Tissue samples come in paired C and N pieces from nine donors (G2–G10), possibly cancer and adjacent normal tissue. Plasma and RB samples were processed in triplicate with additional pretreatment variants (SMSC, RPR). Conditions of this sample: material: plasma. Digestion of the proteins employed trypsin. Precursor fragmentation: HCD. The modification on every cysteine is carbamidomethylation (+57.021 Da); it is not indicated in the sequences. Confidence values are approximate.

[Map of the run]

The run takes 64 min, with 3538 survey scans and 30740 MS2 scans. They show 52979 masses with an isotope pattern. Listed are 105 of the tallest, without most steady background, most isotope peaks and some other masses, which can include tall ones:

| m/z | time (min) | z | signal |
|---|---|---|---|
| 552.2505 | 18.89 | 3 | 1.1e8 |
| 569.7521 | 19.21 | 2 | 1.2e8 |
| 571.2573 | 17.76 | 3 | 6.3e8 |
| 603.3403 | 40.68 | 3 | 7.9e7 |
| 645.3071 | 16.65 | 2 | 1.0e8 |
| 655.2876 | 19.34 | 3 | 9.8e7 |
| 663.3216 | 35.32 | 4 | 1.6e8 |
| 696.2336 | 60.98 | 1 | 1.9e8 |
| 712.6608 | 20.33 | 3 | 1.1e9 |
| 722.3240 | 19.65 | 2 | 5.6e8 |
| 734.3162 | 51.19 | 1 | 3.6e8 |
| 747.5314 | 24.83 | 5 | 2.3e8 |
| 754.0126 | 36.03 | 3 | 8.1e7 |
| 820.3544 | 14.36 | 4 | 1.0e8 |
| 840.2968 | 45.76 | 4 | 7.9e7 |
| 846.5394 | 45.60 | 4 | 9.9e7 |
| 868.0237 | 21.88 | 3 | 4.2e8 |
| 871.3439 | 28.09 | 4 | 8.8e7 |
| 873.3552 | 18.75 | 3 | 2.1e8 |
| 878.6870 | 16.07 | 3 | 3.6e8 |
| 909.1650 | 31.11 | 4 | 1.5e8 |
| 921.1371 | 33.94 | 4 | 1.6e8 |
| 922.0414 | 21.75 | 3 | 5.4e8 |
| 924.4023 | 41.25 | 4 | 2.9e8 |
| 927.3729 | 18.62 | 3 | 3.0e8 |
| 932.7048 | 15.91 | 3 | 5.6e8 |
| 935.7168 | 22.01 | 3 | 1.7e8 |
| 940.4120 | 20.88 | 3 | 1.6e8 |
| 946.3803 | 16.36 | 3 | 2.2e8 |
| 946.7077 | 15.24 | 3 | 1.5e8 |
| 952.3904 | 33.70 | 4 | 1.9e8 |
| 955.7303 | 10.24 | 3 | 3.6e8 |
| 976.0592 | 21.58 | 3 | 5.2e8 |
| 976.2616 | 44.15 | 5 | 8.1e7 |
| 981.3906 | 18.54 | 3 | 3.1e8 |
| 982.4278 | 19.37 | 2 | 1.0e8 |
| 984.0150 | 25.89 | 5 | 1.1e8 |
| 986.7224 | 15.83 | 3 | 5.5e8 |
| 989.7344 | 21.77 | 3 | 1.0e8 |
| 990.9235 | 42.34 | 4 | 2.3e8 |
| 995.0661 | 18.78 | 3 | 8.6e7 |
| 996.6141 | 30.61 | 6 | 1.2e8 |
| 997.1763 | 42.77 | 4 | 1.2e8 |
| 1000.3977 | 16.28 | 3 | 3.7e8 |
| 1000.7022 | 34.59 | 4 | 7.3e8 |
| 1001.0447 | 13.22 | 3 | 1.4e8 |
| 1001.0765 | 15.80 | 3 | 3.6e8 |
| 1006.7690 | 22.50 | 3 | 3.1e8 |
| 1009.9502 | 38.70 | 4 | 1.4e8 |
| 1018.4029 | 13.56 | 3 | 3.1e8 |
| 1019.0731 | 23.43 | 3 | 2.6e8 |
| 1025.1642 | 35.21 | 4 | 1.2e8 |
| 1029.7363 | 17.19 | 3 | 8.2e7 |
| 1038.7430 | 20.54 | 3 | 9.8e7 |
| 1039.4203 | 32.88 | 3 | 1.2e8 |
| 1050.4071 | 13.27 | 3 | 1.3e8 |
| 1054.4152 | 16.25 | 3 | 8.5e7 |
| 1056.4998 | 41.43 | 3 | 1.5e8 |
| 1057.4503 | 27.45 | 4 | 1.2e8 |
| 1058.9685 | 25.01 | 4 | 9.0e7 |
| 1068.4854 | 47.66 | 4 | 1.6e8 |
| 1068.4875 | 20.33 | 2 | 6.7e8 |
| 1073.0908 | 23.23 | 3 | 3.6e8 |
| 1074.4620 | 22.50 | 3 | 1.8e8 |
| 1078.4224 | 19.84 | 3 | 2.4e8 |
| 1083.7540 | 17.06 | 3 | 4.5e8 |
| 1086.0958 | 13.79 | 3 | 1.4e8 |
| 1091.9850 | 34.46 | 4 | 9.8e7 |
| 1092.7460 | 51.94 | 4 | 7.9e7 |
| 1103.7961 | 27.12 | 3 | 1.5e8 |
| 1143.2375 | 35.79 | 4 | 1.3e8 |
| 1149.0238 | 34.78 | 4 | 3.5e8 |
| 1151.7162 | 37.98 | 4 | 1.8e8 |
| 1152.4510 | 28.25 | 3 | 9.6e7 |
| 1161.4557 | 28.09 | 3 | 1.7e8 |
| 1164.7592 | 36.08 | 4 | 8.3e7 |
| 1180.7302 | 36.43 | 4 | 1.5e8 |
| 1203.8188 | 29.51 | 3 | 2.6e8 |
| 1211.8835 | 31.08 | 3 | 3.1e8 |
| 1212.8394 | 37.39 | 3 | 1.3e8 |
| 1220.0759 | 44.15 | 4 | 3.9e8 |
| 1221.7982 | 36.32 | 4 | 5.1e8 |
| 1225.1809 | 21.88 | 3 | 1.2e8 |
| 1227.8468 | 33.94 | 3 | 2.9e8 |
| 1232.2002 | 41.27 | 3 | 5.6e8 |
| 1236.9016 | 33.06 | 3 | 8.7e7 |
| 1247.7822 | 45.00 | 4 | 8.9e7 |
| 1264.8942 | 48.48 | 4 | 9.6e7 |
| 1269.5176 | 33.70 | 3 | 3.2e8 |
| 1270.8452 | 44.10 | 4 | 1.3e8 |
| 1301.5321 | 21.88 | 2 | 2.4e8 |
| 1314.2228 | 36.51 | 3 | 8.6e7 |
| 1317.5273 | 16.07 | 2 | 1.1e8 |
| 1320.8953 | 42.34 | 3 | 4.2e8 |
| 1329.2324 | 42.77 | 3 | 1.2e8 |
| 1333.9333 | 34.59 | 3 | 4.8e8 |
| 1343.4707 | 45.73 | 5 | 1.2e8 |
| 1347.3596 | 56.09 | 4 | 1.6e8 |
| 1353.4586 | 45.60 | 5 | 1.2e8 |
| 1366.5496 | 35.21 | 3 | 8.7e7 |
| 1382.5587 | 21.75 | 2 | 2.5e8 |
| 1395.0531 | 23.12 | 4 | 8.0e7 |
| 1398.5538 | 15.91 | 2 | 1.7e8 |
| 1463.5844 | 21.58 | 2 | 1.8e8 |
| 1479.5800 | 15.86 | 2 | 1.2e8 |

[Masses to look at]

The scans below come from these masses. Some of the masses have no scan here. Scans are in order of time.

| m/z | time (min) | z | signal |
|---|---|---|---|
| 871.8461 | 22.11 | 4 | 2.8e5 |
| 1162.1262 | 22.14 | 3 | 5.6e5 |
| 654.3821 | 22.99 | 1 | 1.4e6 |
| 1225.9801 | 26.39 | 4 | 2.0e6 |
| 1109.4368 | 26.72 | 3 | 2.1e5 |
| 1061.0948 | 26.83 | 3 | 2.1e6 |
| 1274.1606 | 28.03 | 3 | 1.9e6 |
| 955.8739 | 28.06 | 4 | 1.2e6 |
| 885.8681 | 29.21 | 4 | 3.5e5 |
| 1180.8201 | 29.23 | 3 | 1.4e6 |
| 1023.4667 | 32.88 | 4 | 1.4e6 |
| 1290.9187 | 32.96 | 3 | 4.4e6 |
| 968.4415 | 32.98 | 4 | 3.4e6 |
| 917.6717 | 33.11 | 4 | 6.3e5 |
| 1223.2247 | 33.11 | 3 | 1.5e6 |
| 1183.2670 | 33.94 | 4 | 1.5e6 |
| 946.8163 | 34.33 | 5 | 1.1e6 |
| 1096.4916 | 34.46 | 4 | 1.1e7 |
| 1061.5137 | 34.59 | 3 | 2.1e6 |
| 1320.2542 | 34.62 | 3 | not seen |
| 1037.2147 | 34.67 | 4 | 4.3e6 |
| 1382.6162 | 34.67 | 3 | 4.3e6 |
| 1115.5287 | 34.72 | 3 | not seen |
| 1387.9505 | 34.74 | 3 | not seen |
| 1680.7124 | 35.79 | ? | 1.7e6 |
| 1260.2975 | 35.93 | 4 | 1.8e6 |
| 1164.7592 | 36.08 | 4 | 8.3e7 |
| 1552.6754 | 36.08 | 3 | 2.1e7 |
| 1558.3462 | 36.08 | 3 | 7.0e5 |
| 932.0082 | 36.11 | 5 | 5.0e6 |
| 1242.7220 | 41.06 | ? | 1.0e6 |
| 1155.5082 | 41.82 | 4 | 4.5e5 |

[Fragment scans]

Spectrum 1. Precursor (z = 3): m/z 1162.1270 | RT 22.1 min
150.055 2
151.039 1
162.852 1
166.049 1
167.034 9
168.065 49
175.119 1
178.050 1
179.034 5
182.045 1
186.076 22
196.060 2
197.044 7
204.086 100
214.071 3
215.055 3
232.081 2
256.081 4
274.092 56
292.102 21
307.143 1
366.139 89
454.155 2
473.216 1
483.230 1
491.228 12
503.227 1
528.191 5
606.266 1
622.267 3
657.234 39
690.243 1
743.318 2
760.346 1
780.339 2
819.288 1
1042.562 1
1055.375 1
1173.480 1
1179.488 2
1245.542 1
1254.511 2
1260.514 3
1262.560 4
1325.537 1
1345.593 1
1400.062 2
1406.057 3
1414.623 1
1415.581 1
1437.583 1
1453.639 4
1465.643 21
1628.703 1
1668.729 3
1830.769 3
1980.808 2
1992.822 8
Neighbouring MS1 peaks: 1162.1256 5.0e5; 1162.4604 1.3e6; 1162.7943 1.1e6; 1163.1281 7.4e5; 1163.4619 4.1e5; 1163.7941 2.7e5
Fragment assignments: y2+ +CK at 307.143 | y4+ +PS at 491.228 | y5+ +M at 622.267 | y7+ +SA at 780.339 | b7+ at 760.346 | y4-H2O+ at 473.216 | b7-NH3+ at 743.318 | HexNAc-2H2O at 168.065 | HexNAc-H2O at 186.076 | HexNAc at 204.086 | HexHexNAc at 366.139 | Hex2HexNAc at 528.191 | Y1+ at 1453.639 | Y4+ at 1980.808
Peptide candidates:
  LGNWSAMPSCK, glycosylated (about 2232 Da of glycan, composition uncertain), taking the precursor as the M+2 isotope peak (highly likely)

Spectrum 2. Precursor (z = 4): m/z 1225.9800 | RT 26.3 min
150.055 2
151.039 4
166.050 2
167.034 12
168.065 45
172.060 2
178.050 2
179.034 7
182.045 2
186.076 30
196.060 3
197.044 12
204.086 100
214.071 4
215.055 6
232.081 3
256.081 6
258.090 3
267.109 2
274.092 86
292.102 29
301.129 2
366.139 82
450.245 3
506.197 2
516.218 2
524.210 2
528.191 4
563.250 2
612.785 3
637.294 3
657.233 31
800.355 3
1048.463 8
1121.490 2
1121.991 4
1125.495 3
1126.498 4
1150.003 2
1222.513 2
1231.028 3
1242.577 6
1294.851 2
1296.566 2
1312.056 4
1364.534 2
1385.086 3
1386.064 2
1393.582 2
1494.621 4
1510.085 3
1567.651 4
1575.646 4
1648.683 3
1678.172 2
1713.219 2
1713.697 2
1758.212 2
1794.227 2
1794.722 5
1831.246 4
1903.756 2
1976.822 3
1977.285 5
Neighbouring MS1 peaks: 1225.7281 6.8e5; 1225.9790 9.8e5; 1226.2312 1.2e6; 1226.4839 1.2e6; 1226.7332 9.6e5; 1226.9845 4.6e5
Fragment assignments: y3+ +FQR at 450.245 | b2+ +EH at 267.109 | b5+ +EGA at 524.210 | b6+ +I at 637.294 | b7+ +Y at 800.355 | b5-H2O+ at 506.197 | HexNAc-2H2O at 168.065 | HexNAc-H2O at 186.076 | HexNAc at 204.086 | NeuAc-H2O at 274.092 | NeuAc at 292.102 | HexHexNAc at 366.139 | Hex2HexNAc at 528.191 | HexHexNAcNeuAc at 657.233 | Y1++ at 1048.463 | Y1+Fuc++ at 1121.490 | Y2++ at 1150.003 | Y3++ at 1231.028 | Y4++ at 1312.056 | Y1+Fuc++ isotope at 1121.991
Peptide candidates:
  EHEGAIYPDN[Glycan:HexNAc5Hex6Fuc1NeuAc3]TTDFQR with an M+1 precursor (highly likely)

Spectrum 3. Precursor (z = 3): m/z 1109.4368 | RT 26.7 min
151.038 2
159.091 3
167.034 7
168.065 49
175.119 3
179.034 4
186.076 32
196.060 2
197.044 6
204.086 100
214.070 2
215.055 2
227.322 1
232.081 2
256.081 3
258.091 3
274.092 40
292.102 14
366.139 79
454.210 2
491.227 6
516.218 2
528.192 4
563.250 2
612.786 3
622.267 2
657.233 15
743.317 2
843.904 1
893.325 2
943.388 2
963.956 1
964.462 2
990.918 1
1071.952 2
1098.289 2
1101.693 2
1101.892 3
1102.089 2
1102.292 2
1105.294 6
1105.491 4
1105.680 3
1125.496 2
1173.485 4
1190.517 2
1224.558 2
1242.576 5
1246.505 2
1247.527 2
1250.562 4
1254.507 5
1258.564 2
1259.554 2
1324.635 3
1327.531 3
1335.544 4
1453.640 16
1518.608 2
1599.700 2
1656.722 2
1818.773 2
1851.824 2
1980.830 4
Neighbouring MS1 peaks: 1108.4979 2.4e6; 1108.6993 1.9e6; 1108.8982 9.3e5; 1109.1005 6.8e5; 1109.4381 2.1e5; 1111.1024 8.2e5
Fragment assignments: y4+ at 491.227 | y5+ +M at 622.267 | b4-NH3+ at 454.210 | b7-NH3+ at 743.317 | HexNAc-2H2O at 168.065 | HexNAc-H2O at 186.076 | HexNAc at 204.086 | NeuAc-H2O at 274.092 | NeuAc at 292.102 | HexHexNAc at 366.139 | Hex2HexNAc at 528.192 | HexHexNAcNeuAc at 657.233 | Y4++ at 990.918 | Y5++ at 1071.952 | Y0+ at 1250.562 | Y1+ at 1453.640 | Y2+ at 1656.722 | Y3+ at 1818.773 | Y4+ at 1980.830 | imm(W) at 159.091
Peptide candidates:
  LGNWSAMPSCK carrying about 2076 Da of N-glycan of unsettled composition (highly likely)

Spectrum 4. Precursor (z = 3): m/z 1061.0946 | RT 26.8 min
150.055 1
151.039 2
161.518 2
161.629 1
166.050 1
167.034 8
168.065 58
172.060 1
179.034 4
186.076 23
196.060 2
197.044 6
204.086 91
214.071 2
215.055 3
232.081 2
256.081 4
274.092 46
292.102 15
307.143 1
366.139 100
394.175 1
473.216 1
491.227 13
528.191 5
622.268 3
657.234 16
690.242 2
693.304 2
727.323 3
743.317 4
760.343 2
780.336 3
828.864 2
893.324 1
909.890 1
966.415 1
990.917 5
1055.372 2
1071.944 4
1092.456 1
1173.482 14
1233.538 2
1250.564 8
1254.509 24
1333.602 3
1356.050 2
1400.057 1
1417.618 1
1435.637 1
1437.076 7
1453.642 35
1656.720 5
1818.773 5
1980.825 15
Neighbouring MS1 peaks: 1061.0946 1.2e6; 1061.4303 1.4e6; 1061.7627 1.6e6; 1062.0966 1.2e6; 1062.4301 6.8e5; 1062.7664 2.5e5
Fragment assignments: y2+ +CK at 307.143 | y3+ +S at 394.175 | y4+ +P at 491.227 | y5+ +M at 622.268 | y6+ +A at 693.304 | y7+ +S at 780.336 | y8+ +W at 966.415 | b7+ at 760.343 | y4-H2O+ at 473.216 | b7-NH3+ at 743.317 | HexNAc-2H2O at 168.065 | HexNAc-H2O at 186.076 | HexNAc at 204.086 | HexHexNAc at 366.139 | Hex2HexNAc at 528.191 | Y1++ at 727.323 | Y2++ at 828.864 | Y3++ at 909.890 | Y4++ at 990.917 | Y5++ at 1071.944 | Y0+ at 1250.564 | Y1+ at 1453.642 | Y2+ at 1656.720 | Y3+ at 1818.773 | Y4+ at 1980.825
Peptide candidates:
  LGNWSAMPSCK, glycosylated (about 1931 Da of glycan, composition uncertain) (highly likely)

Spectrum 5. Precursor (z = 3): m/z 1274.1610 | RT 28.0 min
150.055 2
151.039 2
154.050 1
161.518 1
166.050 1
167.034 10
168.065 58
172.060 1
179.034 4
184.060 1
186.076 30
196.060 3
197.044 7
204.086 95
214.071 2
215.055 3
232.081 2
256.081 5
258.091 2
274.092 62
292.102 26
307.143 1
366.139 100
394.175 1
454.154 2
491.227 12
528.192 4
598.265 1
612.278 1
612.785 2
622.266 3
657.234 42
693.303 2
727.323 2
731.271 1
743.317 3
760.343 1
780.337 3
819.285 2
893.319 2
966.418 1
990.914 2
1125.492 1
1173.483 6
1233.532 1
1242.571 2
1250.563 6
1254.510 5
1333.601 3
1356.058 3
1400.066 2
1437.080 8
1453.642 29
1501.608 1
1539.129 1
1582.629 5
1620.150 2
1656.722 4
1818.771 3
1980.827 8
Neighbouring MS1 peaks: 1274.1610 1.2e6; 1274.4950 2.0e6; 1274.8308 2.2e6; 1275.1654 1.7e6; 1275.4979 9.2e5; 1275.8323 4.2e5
Fragment assignments: y2+ +CK at 307.143 | y3+ +S at 394.175 | y4+ +P at 491.227 | y5+ +M at 622.266 | y6+ +A at 693.303 | y7+ +S at 780.337 | y8+ +W at 966.418 | b7+ at 760.343 | b6-NH3+ at 612.278 | b7-NH3+ at 743.317 | HexNAc-2H2O at 168.065 | HexNAc-H2O at 186.076 | HexNAc at 204.086 | NeuAc-H2O at 274.092 | NeuAc at 292.102 | HexHexNAc at 366.139 | Hex2HexNAc at 528.192 | HexHexNAcNeuAc at 657.234 | Y1++ at 727.323 | Y4++ at 990.914 | Y0+ at 1250.563 | Y1+ at 1453.642 | Y2+ at 1656.722 | Y3+ at 1818.771 | Y4+ at 1980.827
Peptide candidates:
  LGN[Glycan:HexNAc5Hex6NeuAc2]WSAMPSCK (highly likely)

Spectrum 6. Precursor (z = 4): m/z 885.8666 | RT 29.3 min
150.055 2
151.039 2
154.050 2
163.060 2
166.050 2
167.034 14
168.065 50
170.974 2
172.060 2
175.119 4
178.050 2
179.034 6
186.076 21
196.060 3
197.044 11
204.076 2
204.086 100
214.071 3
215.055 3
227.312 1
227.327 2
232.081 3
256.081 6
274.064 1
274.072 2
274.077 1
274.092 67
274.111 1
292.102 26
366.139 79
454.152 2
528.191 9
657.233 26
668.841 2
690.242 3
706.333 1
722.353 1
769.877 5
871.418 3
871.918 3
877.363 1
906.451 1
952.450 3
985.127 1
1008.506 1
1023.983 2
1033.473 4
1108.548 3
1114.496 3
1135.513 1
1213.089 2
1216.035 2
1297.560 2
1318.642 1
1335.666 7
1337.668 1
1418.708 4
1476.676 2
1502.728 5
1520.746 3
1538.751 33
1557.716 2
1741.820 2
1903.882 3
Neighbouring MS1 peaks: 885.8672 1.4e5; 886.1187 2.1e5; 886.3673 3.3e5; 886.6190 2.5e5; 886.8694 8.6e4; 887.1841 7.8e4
Fragment assignments: y1+ +R at 175.119 | y6+ at 706.333 | y8+ +SL at 906.451 | y10+ +TT at 1108.548 | HexNAc-2H2O at 168.065 | HexNAc-H2O at 186.076 | HexNAc at 204.086 | NeuAc-H2O at 274.092 | NeuAc at 292.102 | HexHexNAc at 366.139 | Hex2HexNAc at 528.191 | HexHexNAcNeuAc at 657.233 | Y1++ at 769.877 | Y2++ at 871.418 | Y3++ at 952.450 | Y4++ at 1033.473 | Y5++ at 1114.496 | Y0+ at 1335.666 | Y1+ at 1538.751 | Y2+ at 1741.820 | Y3+ at 1903.882 | Y2++ isotope at 871.918
Peptide candidates:
  N[Glycan:HexNAc4Hex5NeuAc2]LTTSLTESVDR (highly likely)

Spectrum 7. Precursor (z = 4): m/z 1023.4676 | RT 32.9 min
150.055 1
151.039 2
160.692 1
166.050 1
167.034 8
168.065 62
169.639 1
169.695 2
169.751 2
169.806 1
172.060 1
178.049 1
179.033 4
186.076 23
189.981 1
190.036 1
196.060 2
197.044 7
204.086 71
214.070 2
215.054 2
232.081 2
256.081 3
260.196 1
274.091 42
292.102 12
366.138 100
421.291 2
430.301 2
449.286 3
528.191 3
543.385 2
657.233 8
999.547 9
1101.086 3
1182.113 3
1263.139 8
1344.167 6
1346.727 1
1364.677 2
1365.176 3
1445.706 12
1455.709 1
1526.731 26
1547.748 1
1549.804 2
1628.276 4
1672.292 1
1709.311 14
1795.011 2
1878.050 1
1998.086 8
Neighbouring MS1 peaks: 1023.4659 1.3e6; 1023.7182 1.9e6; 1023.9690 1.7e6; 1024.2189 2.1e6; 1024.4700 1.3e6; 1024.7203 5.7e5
Fragment assignments: y2+ +IK at 260.196 | y4+ +GL at 430.301 | y5+ +I at 543.385 | y12+ at 1346.727 | b4+ at 449.286 | a4+ at 421.291 | HexNAc-2H2O at 168.065 | HexNAc-H2O at 186.076 | HexNAc at 204.086 | HexHexNAc at 366.138 | Hex2HexNAc at 528.191 | Y1++ at 999.547 | Y2++ at 1101.086 | Y3++ at 1182.113 | Y4++ at 1263.139 | Y5++ at 1344.167 | Y0+ at 1795.011 | Y1+ at 1998.086
Peptide candidates:
  VVLHPNYSQVDIGLIK with an N-glycan of about 2296 Da, composition not settled (highly likely)

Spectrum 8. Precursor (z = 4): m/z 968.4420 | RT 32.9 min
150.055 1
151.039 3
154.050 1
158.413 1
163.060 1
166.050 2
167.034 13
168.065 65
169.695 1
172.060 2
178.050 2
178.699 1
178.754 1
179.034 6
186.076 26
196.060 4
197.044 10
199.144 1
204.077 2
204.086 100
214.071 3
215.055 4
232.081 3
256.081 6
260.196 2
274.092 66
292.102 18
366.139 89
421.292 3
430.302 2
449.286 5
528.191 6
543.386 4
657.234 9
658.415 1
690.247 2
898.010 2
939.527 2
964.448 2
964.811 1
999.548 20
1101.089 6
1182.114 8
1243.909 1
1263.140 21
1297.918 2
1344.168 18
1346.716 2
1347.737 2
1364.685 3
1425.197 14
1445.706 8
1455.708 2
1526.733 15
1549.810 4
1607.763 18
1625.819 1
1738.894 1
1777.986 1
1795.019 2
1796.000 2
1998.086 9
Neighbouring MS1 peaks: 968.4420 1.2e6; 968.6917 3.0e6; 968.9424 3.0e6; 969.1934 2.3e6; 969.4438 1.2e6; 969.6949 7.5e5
Fragment assignments: y2+ +IK at 260.196 | y4+ +GL at 430.302 | y5+ +I at 543.386 | y6+ +D at 658.415 | b2+ +VV at 199.144 | b4+ +LH at 449.286 | a4+ at 421.292 | HexNAc-2H2O at 168.065 | HexNAc-H2O at 186.076 | HexNAc at 204.086 | NeuAc-H2O at 274.092 | NeuAc at 292.102 | HexHexNAc at 366.139 | Hex2HexNAc at 528.191 | HexHexNAcNeuAc at 657.234 | Y0++ at 898.010 | Y1++ at 999.548 | Y2++ at 1101.089 | Y3++ at 1182.114 | Y4++ at 1263.140 | Y5++ at 1344.168 | Y0+ at 1795.019 | Y1+ at 1998.086
Peptide candidates:
  VVLHPN[Glycan:HexNAc4Hex6NeuAc1]YSQVDIGLIK (highly likely)

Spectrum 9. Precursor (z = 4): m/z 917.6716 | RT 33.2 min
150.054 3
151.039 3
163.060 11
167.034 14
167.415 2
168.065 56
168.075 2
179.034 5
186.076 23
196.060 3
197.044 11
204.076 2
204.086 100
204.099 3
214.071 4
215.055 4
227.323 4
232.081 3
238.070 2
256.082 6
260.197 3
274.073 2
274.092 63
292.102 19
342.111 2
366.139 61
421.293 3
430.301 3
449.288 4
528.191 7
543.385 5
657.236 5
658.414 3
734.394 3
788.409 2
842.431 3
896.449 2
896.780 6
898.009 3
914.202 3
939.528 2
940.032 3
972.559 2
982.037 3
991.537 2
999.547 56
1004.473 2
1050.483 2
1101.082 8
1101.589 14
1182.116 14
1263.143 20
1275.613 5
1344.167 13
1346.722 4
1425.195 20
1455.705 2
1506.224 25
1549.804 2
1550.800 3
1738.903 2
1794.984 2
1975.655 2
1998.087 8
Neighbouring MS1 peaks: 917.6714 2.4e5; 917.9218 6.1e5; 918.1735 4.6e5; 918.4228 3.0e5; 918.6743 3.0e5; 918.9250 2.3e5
Fragment assignments: y2+ +IK at 260.197 | y4+ +GL at 430.301 | y5+ +I at 543.385 | y6+ +D at 658.414 | y9+ +SQV at 972.559 | y12+ +PNY at 1346.722 | b4+ at 449.288 | a4+ at 421.293 | HexNAc-2H2O at 168.065 | HexNAc-H2O at 186.076 | HexNAc at 204.086 | NeuAc-H2O at 274.092 | NeuAc at 292.102 | HexHexNAc at 366.139 | Hex2HexNAc at 528.191 | HexHexNAcNeuAc at 657.236 | Y2+++ at 734.394 | Y3+++ at 788.409 | Y4+++ at 842.431 | Y5+++ at 896.449 | Y0++ at 898.009 | Y1++ at 999.547 | Y2++ at 1101.082 | Y3++ at 1182.116 | Y4++ at 1263.143 | Y5++ at 1344.167 | Y0+ at 1794.984 | Y1+ at 1998.087 | Y5+++ isotope at 896.780 | Y2++ isotope at 1101.589
Peptide candidates:
  VVLHPN[Glycan:HexNAc3Hex6NeuAc1]YSQVDIGLIK (highly likely)

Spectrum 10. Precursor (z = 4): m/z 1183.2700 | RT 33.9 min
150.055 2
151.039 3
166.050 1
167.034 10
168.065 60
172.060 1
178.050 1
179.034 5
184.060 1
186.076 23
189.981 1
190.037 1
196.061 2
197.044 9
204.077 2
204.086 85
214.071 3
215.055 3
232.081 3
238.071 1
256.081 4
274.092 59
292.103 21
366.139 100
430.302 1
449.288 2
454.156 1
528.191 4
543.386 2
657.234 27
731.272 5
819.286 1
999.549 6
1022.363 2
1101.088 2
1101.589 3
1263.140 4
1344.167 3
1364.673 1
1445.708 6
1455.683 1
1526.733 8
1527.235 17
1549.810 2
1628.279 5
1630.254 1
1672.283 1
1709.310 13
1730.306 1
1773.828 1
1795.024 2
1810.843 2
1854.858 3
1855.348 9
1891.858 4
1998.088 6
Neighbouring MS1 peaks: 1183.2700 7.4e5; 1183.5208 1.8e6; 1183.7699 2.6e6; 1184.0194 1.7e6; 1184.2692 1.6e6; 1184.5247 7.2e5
Fragment assignments: y4+ at 430.302 | y5+ +I at 543.386 | b4+ at 449.288 | HexNAc-2H2O at 168.065 | HexNAc-H2O at 186.076 | HexNAc at 204.086 | NeuAc-H2O at 274.092 | NeuAc at 292.103 | HexHexNAc at 366.139 | Hex2HexNAc at 528.191 | HexHexNAcNeuAc at 657.234 | Y1++ at 999.549 | Y2++ at 1101.088 | Y4++ at 1263.140 | Y5++ at 1344.167 | Y0+ at 1795.024 | Y1+ at 1998.088 | Y2++ isotope at 1101.589
Peptide candidates:
  VVLHPN[Glycan:HexNAc6Hex7NeuAc2]YSQVDIGLIK (highly likely)

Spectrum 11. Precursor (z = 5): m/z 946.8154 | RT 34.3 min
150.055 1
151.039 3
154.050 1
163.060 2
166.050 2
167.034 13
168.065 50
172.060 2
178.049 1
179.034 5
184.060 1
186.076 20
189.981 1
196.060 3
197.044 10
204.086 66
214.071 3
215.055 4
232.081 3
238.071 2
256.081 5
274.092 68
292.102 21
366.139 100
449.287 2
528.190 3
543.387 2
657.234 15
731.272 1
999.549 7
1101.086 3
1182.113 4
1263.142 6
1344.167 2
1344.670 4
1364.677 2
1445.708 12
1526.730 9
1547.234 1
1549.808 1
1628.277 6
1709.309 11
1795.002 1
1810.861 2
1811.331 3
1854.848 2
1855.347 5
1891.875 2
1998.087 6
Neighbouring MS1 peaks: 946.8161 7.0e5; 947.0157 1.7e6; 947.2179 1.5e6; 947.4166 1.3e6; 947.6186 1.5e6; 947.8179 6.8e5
Fragment assignments: no ion series assigned
Peptide candidates: no confident match

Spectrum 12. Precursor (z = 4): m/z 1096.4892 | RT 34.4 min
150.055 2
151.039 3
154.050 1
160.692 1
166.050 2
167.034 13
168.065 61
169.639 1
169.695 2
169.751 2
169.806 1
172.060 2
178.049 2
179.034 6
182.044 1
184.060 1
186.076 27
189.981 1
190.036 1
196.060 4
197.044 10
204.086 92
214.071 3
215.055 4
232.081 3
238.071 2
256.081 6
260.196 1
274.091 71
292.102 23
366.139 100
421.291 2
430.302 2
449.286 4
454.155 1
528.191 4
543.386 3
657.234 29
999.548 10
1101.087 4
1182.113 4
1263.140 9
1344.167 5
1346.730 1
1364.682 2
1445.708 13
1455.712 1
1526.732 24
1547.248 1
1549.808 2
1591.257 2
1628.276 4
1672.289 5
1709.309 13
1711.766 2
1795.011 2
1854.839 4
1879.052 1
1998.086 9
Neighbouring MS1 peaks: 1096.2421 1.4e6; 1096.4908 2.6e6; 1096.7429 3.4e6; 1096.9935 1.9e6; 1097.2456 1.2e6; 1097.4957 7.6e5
Fragment assignments: y2+ +IK at 260.196 | y4+ +GL at 430.302 | y5+ +I at 543.386 | y12+ at 1346.730 | b4+ at 449.286 | a4+ at 421.291 | HexNAc-2H2O at 168.065 | HexNAc-H2O at 186.076 | HexNAc at 204.086 | HexHexNAc at 366.139 | Hex2HexNAc at 528.191 | Y1++ at 999.548 | Y2++ at 1101.087 | Y3++ at 1182.113 | Y4++ at 1263.140 | Y5++ at 1344.167 | Y0+ at 1795.011 | Y1+ at 1998.086
Peptide candidates:
  VVLHPNYSQVDIGLIK with an N-glycan of about 2588 Da, composition not settled (highly likely)

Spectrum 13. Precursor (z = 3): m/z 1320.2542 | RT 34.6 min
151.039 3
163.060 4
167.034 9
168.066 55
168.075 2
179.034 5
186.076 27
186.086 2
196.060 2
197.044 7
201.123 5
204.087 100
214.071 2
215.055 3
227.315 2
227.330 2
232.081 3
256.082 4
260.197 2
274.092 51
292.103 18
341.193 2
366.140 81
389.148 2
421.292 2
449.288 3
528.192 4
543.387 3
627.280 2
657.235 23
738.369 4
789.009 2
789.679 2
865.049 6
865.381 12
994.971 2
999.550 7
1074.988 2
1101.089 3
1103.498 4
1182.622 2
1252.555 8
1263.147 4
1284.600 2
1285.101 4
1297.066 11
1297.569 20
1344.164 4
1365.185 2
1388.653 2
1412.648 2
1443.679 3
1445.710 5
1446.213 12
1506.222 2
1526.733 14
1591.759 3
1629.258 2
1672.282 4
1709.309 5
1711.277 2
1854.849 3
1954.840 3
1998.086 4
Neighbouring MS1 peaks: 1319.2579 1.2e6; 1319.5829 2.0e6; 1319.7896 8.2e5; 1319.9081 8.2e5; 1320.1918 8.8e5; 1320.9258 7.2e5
Fragment assignments: y2+ +IK at 260.197 | y5+ +IGL at 543.387 | b4+ at 449.288 | a4+ at 421.292 | HexNAc-2H2O at 168.066 | HexNAc-H2O at 186.076 | HexNAc at 204.087 | NeuAc-H2O at 274.092 | NeuAc at 292.103 | HexHexNAc at 366.140 | Hex2HexNAc at 528.192 | HexHexNAcNeuAc at 657.235 | Y1++ at 999.550 | Y2++ at 1101.089 | Y4++ at 1263.147 | Y5++ at 1344.164 | Y1+ at 1998.086
Peptide candidates:
  VVLHPN[Glycan:HexNAc3Hex6NeuAc2]YSQVDIGLIK (highly likely)

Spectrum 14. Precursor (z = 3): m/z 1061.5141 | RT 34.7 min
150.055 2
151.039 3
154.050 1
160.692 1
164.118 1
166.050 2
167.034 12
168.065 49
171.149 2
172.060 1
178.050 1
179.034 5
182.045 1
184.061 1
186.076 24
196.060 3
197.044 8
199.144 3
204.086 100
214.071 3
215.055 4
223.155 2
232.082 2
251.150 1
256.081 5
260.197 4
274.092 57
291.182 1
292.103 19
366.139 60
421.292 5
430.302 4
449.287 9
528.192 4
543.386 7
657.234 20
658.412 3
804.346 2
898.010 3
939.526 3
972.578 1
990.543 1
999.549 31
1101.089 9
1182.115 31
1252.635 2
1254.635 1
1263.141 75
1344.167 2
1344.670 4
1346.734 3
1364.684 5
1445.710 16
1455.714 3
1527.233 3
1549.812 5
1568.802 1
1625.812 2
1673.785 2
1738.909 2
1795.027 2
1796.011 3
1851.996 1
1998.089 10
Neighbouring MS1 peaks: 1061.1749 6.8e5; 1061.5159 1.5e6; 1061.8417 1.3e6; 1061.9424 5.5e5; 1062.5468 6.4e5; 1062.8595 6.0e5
Fragment assignments: y2+ +IK at 260.197 | y4+ +GL at 430.302 | y5+ +I at 543.386 | y6+ +D at 658.412 | y9+ +SQV at 972.578 | y12+ +PNY at 1346.734 | b2+ +VV at 199.144 | b4+ +LH at 449.287 | b11+ at 1252.635 | a2+ at 171.149 | a4+ at 421.292 | HexNAc-2H2O at 168.065 | HexNAc-H2O at 186.076 | HexNAc at 204.086 | NeuAc-H2O at 274.092 | NeuAc at 292.103 | HexHexNAc at 366.139 | Hex2HexNAc at 528.192 | HexHexNAcNeuAc at 657.234 | Y0++ at 898.010 | Y1++ at 999.549 | Y2++ at 1101.089 | Y3++ at 1182.115 | Y4++ at 1263.141 | Y5++ at 1344.167 | Y1+ at 1998.089 | internal LH-CO at 223.155 | internal LH at 251.150 | Y5++ isotope at 1344.670
Peptide candidates:
  VVLHPN[Glycan:HexNAc3Hex3NeuAc1]YSQVDIGLIK with an M+1 precursor (highly likely)

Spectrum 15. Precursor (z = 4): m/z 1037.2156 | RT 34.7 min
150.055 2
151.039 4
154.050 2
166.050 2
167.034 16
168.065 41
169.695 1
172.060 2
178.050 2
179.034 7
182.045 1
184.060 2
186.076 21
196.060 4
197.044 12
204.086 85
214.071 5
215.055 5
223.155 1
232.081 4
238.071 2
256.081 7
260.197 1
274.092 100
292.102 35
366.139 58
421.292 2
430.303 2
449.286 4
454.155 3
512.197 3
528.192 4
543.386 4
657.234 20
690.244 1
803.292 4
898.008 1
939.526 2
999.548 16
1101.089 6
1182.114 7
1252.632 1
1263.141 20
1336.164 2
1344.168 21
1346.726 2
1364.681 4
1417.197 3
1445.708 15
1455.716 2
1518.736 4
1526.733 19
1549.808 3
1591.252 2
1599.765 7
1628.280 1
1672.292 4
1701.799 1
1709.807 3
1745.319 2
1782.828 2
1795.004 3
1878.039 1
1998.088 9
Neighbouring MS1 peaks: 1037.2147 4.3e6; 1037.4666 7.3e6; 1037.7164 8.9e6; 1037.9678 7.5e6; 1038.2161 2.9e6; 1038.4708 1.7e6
Fragment assignments: y2+ +IK at 260.197 | y4+ +GL at 430.303 | y5+ +I at 543.386 | y12+ at 1346.726 | b4+ at 449.286 | b11+ at 1252.632 | a4+ at 421.292 | HexNAc-2H2O at 168.065 | HexNAc-H2O at 186.076 | HexNAc at 204.086 | NeuAc-H2O at 274.092 | NeuAc at 292.102 | HexHexNAc at 366.139 | HexHexNAcFuc at 512.197 | Hex2HexNAc at 528.192 | HexHexNAcNeuAc at 657.234 | Y0++ at 898.008 | Y1++ at 999.548 | Y2++ at 1101.089 | Y3++ at 1182.114 | Y4++ at 1263.141 | Y5++ at 1344.168 | Y0+ at 1795.004 | Y1+ at 1998.088
Peptide candidates:
  VVLHPN[Glycan:HexNAc4Hex5Fuc1NeuAc2]YSQVDIGLIK (highly likely)

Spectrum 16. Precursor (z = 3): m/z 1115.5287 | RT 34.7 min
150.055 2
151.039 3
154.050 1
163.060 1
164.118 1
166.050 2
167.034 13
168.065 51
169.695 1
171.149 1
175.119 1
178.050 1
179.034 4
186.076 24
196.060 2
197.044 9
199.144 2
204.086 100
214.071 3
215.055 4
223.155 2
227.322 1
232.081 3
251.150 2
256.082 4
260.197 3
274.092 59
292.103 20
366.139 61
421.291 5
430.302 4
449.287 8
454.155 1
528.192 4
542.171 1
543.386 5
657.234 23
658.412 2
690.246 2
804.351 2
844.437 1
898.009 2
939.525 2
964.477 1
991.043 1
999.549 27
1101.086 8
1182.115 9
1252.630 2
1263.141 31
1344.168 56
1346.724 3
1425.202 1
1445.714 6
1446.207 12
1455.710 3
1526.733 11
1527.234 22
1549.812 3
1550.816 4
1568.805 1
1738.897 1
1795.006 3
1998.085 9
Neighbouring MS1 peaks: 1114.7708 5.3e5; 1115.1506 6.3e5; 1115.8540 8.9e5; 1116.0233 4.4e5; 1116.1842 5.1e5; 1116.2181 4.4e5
Fragment assignments: y2+ +IK at 260.197 | y4+ +GL at 430.302 | y5+ +I at 543.386 | y6+ +D at 658.412 | y12+ at 1346.724 | b2+ +VV at 199.144 | b4+ +LH at 449.287 | b11+ at 1252.630 | a2+ at 171.149 | a4+ at 421.291 | HexNAc-2H2O at 168.065 | HexNAc-H2O at 186.076 | HexNAc at 204.086 | NeuAc-H2O at 274.092 | NeuAc at 292.103 | HexHexNAc at 366.139 | Hex2HexNAc at 528.192 | HexHexNAcNeuAc at 657.234 | Y0++ at 898.009 | Y1++ at 999.549 | Y2++ at 1101.086 | Y3++ at 1182.115 | Y4++ at 1263.141 | Y5++ at 1344.168 | Y0+ at 1795.006 | Y1+ at 1998.085 | internal LH-CO at 223.155 | internal LH at 251.150
Peptide candidates:
  VVLHPN[Glycan:HexNAc3Hex4NeuAc1]YSQVDIGLIK with an M+1 precursor (highly likely)

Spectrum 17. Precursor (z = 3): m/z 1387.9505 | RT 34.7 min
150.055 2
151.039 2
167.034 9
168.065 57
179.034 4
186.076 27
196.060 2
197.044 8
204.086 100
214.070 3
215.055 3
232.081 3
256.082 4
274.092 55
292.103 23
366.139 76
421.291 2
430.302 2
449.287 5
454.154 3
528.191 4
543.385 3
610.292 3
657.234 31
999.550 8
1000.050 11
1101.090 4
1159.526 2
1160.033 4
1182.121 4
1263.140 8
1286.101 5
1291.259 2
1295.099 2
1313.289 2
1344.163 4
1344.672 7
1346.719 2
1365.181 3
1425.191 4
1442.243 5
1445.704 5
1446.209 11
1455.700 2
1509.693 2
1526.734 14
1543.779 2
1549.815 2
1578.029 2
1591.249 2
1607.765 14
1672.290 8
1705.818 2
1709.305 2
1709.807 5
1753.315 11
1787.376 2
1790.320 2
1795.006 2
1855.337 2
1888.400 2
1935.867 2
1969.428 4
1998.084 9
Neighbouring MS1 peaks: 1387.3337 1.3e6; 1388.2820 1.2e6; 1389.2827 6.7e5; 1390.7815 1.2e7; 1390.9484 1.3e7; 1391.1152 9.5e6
Fragment assignments: y4+ at 430.302 | y5+ +I at 543.385 | y12+ at 1346.719 | b4+ at 449.287 | a4+ at 421.291 | HexNAc-2H2O at 168.065 | HexNAc-H2O at 186.076 | HexNAc at 204.086 | NeuAc-H2O at 274.092 | NeuAc at 292.103 | HexHexNAc at 366.139 | Hex2HexNAc at 528.191 | HexHexNAcNeuAc at 657.234 | Y1++ at 999.550 | Y2++ at 1101.090 | Y3++ at 1182.121 | Y4++ at 1263.140 | Y5++ at 1344.163 | Y0+ at 1795.006 | Y1+ at 1998.084 | Y1++ isotope at 1000.050 | Y5++ isotope at 1344.672
Peptide candidates:
  VVLHPN[Glycan:HexNAc4Hex6NeuAc2]YSQVDIGLIK (highly likely)

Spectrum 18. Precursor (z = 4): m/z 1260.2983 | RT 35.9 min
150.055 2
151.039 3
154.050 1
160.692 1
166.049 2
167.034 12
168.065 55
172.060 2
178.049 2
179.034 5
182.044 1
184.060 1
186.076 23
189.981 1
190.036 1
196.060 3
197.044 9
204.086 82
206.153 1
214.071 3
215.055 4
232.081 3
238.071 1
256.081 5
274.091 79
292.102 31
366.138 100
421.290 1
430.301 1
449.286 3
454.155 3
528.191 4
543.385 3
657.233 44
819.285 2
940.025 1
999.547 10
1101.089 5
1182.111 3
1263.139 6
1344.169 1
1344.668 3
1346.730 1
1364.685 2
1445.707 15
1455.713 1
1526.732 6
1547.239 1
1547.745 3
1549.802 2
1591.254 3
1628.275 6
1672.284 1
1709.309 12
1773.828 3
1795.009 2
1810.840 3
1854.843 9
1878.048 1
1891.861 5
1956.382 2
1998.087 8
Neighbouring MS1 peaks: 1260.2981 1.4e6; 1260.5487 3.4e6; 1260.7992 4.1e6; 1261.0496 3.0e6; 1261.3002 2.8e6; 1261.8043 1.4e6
Fragment assignments: y4+ at 430.301 | y5+ +I at 543.385 | y12+ at 1346.730 | b4+ at 449.286 | a4+ at 421.290 | HexNAc-2H2O at 168.065 | HexNAc-H2O at 186.076 | HexNAc at 204.086 | NeuAc-H2O at 274.091 | NeuAc at 292.102 | HexHexNAc at 366.138 | Hex2HexNAc at 528.191 | HexHexNAcNeuAc at 657.233 | Y1++ at 999.547 | Y2++ at 1101.089 | Y3++ at 1182.111 | Y4++ at 1263.139 | Y5++ at 1344.169 | Y0+ at 1795.009 | Y1+ at 1998.087 | Y5++ isotope at 1344.668
Peptide candidates:
  VVLHPNYSQVDIGLIK plus an N-glycan near 3243 Da; its composition is open (highly likely)

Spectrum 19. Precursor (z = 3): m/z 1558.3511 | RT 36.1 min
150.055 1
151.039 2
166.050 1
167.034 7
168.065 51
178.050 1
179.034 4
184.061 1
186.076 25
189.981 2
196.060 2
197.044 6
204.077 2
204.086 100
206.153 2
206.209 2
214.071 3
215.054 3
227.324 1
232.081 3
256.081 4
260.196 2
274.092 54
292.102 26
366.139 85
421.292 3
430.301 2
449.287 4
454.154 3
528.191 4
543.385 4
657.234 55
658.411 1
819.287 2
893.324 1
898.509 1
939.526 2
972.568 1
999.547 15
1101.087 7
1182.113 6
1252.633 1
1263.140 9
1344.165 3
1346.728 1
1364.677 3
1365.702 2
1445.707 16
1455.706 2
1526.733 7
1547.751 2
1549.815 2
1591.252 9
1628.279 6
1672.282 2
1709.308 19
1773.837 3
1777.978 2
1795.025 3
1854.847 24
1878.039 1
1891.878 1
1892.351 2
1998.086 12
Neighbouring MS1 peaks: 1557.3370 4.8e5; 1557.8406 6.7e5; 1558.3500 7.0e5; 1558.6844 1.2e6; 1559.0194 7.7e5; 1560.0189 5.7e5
Fragment assignments: y2+ +IK at 260.196 | y4+ +GL at 430.301 | y5+ +I at 543.385 | y6+ +D at 658.411 | y9+ +SQV at 972.568 | y12+ +PNY at 1346.728 | b4+ at 449.287 | b11+ at 1252.633 | b12+ +I at 1365.702 | a4+ at 421.292 | HexNAc-2H2O at 168.065 | HexNAc-H2O at 186.076 | HexNAc at 204.086 | NeuAc-H2O at 274.092 | NeuAc at 292.102 | HexHexNAc at 366.139 | Hex2HexNAc at 528.191 | HexHexNAcNeuAc at 657.234 | Y1++ at 999.547 | Y2++ at 1101.087 | Y3++ at 1182.113 | Y4++ at 1263.140 | Y5++ at 1344.165 | Y0+ at 1795.025 | Y1+ at 1998.086
Peptide candidates:
  VVLHPNYSQVDIGLIK with an N-glycan of about 2878 Da, composition not settled (highly likely)

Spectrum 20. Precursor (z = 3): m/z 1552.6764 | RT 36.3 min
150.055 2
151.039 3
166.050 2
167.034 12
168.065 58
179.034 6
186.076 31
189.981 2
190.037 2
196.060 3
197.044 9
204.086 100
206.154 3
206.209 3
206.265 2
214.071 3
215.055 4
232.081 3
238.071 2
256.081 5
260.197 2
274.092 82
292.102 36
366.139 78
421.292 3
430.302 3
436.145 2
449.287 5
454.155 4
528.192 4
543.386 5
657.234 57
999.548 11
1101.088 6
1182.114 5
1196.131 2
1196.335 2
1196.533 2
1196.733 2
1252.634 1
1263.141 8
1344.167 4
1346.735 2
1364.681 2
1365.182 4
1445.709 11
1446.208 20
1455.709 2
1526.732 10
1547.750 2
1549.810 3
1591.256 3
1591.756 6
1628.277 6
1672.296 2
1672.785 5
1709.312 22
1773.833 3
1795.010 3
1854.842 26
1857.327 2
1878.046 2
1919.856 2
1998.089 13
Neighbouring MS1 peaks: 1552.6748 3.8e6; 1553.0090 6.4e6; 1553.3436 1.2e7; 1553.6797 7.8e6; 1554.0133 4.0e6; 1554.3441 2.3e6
Fragment assignments: y2+ +IK at 260.197 | y4+ +GL at 430.302 | y5+ +I at 543.386 | y12+ at 1346.735 | b4+ at 449.287 | b11+ at 1252.634 | a4+ at 421.292 | HexNAc-2H2O at 168.065 | HexNAc-H2O at 186.076 | HexNAc at 204.086 | NeuAc-H2O at 274.092 | NeuAc at 292.102 | HexHexNAc at 366.139 | Hex2HexNAc at 528.192 | HexHexNAcNeuAc at 657.234 | Y1++ at 999.548 | Y2++ at 1101.088 | Y3++ at 1182.114 | Y4++ at 1263.141 | Y5++ at 1344.167 | Y0+ at 1795.010 | Y1+ at 1998.089
Peptide candidates:
  VVLHPN[Glycan:HexNAc5Hex6NeuAc3]YSQVDIGLIK (highly likely)

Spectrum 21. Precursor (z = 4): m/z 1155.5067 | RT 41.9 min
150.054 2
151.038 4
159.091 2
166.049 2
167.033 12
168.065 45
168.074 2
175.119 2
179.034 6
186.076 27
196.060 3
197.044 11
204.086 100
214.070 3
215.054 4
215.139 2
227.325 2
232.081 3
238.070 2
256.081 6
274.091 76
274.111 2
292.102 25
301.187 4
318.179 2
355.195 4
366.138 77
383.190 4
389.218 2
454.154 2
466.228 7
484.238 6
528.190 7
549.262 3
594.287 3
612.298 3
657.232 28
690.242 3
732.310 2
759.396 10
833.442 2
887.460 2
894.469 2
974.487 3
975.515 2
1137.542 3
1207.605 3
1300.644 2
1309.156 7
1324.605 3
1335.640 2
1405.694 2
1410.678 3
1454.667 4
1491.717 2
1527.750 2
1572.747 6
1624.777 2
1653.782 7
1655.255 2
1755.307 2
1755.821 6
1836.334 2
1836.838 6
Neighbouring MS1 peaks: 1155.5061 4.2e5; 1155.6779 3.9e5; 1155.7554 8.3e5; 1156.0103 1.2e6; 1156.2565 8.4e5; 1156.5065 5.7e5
Fragment assignments: y1+ +R at 175.119 | y5+ at 549.262 | y7+ +PI at 759.396 | y8+ +Q at 887.460 | y9+ +S at 974.487 | y10+ +Y at 1137.542 | b3+ +GFL at 318.179 | b4+ +A at 389.218 | b8+ at 894.469 | b9-H2O+ at 975.515 | HexNAc-2H2O at 168.065 | HexNAc-H2O at 186.076 | HexNAc at 204.086 | NeuAc-H2O at 274.091 | NeuAc at 292.102 | HexHexNAc at 366.138 | Hex2HexNAc at 528.190 | HexHexNAcNeuAc at 657.232 | Y0++ at 1207.605 | Y1++ at 1309.156 | Y2++ at 1410.678 | Y3++ at 1491.717 | Y4++ at 1572.747 | Y5++ at 1653.782
Peptide candidates:
  GFLALYQTVAVN[Glycan:HexNAc4Hex5NeuAc2]YSQPISEASR (highly likely)

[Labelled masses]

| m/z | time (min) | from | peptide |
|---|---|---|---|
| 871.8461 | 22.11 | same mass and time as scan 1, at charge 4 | LGNWSAMPSCK carrying about 2232 Da of N-glycan of unsettled composition, taking the precursor as the M+2 isotope peak |
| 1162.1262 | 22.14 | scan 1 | LGNWSAMPSCK carrying about 2232 Da of N-glycan of unsettled composition, taking the precursor as the M+2 isotope peak |
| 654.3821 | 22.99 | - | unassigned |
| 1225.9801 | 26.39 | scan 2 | EHEGAIYPDN[Glycan:HexNAc5Hex6Fuc1NeuAc3]TTDFQR with an M+1 precursor |
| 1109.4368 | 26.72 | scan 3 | LGNWSAMPSCK plus an N-glycan near 2076 Da; its composition is open |
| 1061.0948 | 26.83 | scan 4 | LGNWSAMPSCK with an N-glycan of about 1931 Da, composition not settled |
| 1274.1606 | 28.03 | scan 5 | LGN[Glycan:HexNAc5Hex6NeuAc2]WSAMPSCK |
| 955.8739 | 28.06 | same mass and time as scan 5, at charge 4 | LGN[Glycan:HexNAc5Hex6NeuAc2]WSAMPSCK |
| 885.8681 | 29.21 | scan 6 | N[Glycan:HexNAc4Hex5NeuAc2]LTTSLTESVDR |
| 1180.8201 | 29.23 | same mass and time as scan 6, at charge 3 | N[Glycan:HexNAc4Hex5NeuAc2]LTTSLTESVDR |
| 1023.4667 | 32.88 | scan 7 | VVLHPNYSQVDIGLIK carrying about 2296 Da of N-glycan of unsettled composition |
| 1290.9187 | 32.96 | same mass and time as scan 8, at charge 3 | VVLHPN[Glycan:HexNAc4Hex6NeuAc1]YSQVDIGLIK |
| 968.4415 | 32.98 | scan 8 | VVLHPN[Glycan:HexNAc4Hex6NeuAc1]YSQVDIGLIK |
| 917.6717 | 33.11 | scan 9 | VVLHPN[Glycan:HexNAc3Hex6NeuAc1]YSQVDIGLIK |
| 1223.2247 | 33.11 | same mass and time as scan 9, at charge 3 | VVLHPN[Glycan:HexNAc3Hex6NeuAc1]YSQVDIGLIK |
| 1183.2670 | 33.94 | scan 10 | VVLHPN[Glycan:HexNAc6Hex7NeuAc2]YSQVDIGLIK |
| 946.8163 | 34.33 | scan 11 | unassigned |
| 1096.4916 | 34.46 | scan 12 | VVLHPNYSQVDIGLIK, glycosylated (about 2588 Da of glycan, composition uncertain) |
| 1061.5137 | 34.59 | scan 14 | VVLHPN[Glycan:HexNAc3Hex3NeuAc1]YSQVDIGLIK with an M+1 precursor |
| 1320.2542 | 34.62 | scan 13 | VVLHPN[Glycan:HexNAc3Hex6NeuAc2]YSQVDIGLIK |
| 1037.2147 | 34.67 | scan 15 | VVLHPN[Glycan:HexNAc4Hex5Fuc1NeuAc2]YSQVDIGLIK |
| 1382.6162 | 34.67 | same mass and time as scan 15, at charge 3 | VVLHPN[Glycan:HexNAc4Hex5Fuc1NeuAc2]YSQVDIGLIK |
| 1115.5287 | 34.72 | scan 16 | VVLHPN[Glycan:HexNAc3Hex4NeuAc1]YSQVDIGLIK with an M+1 precursor |
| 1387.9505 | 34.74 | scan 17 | VVLHPN[Glycan:HexNAc4Hex6NeuAc2]YSQVDIGLIK |
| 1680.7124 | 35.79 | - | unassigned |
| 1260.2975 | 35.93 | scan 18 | VVLHPNYSQVDIGLIK carrying about 3243 Da of N-glycan of unsettled composition |
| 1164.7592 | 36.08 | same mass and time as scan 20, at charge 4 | VVLHPN[Glycan:HexNAc5Hex6NeuAc3]YSQVDIGLIK |
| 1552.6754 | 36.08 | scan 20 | VVLHPN[Glycan:HexNAc5Hex6NeuAc3]YSQVDIGLIK |
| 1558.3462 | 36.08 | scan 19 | VVLHPNYSQVDIGLIK plus an N-glycan near 2878 Da; its composition is open |
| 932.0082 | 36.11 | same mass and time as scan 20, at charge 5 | VVLHPN[Glycan:HexNAc5Hex6NeuAc3]YSQVDIGLIK |
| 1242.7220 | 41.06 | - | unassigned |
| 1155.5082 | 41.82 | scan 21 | GFLALYQTVAVN[Glycan:HexNAc4Hex5NeuAc2]YSQPISEASR |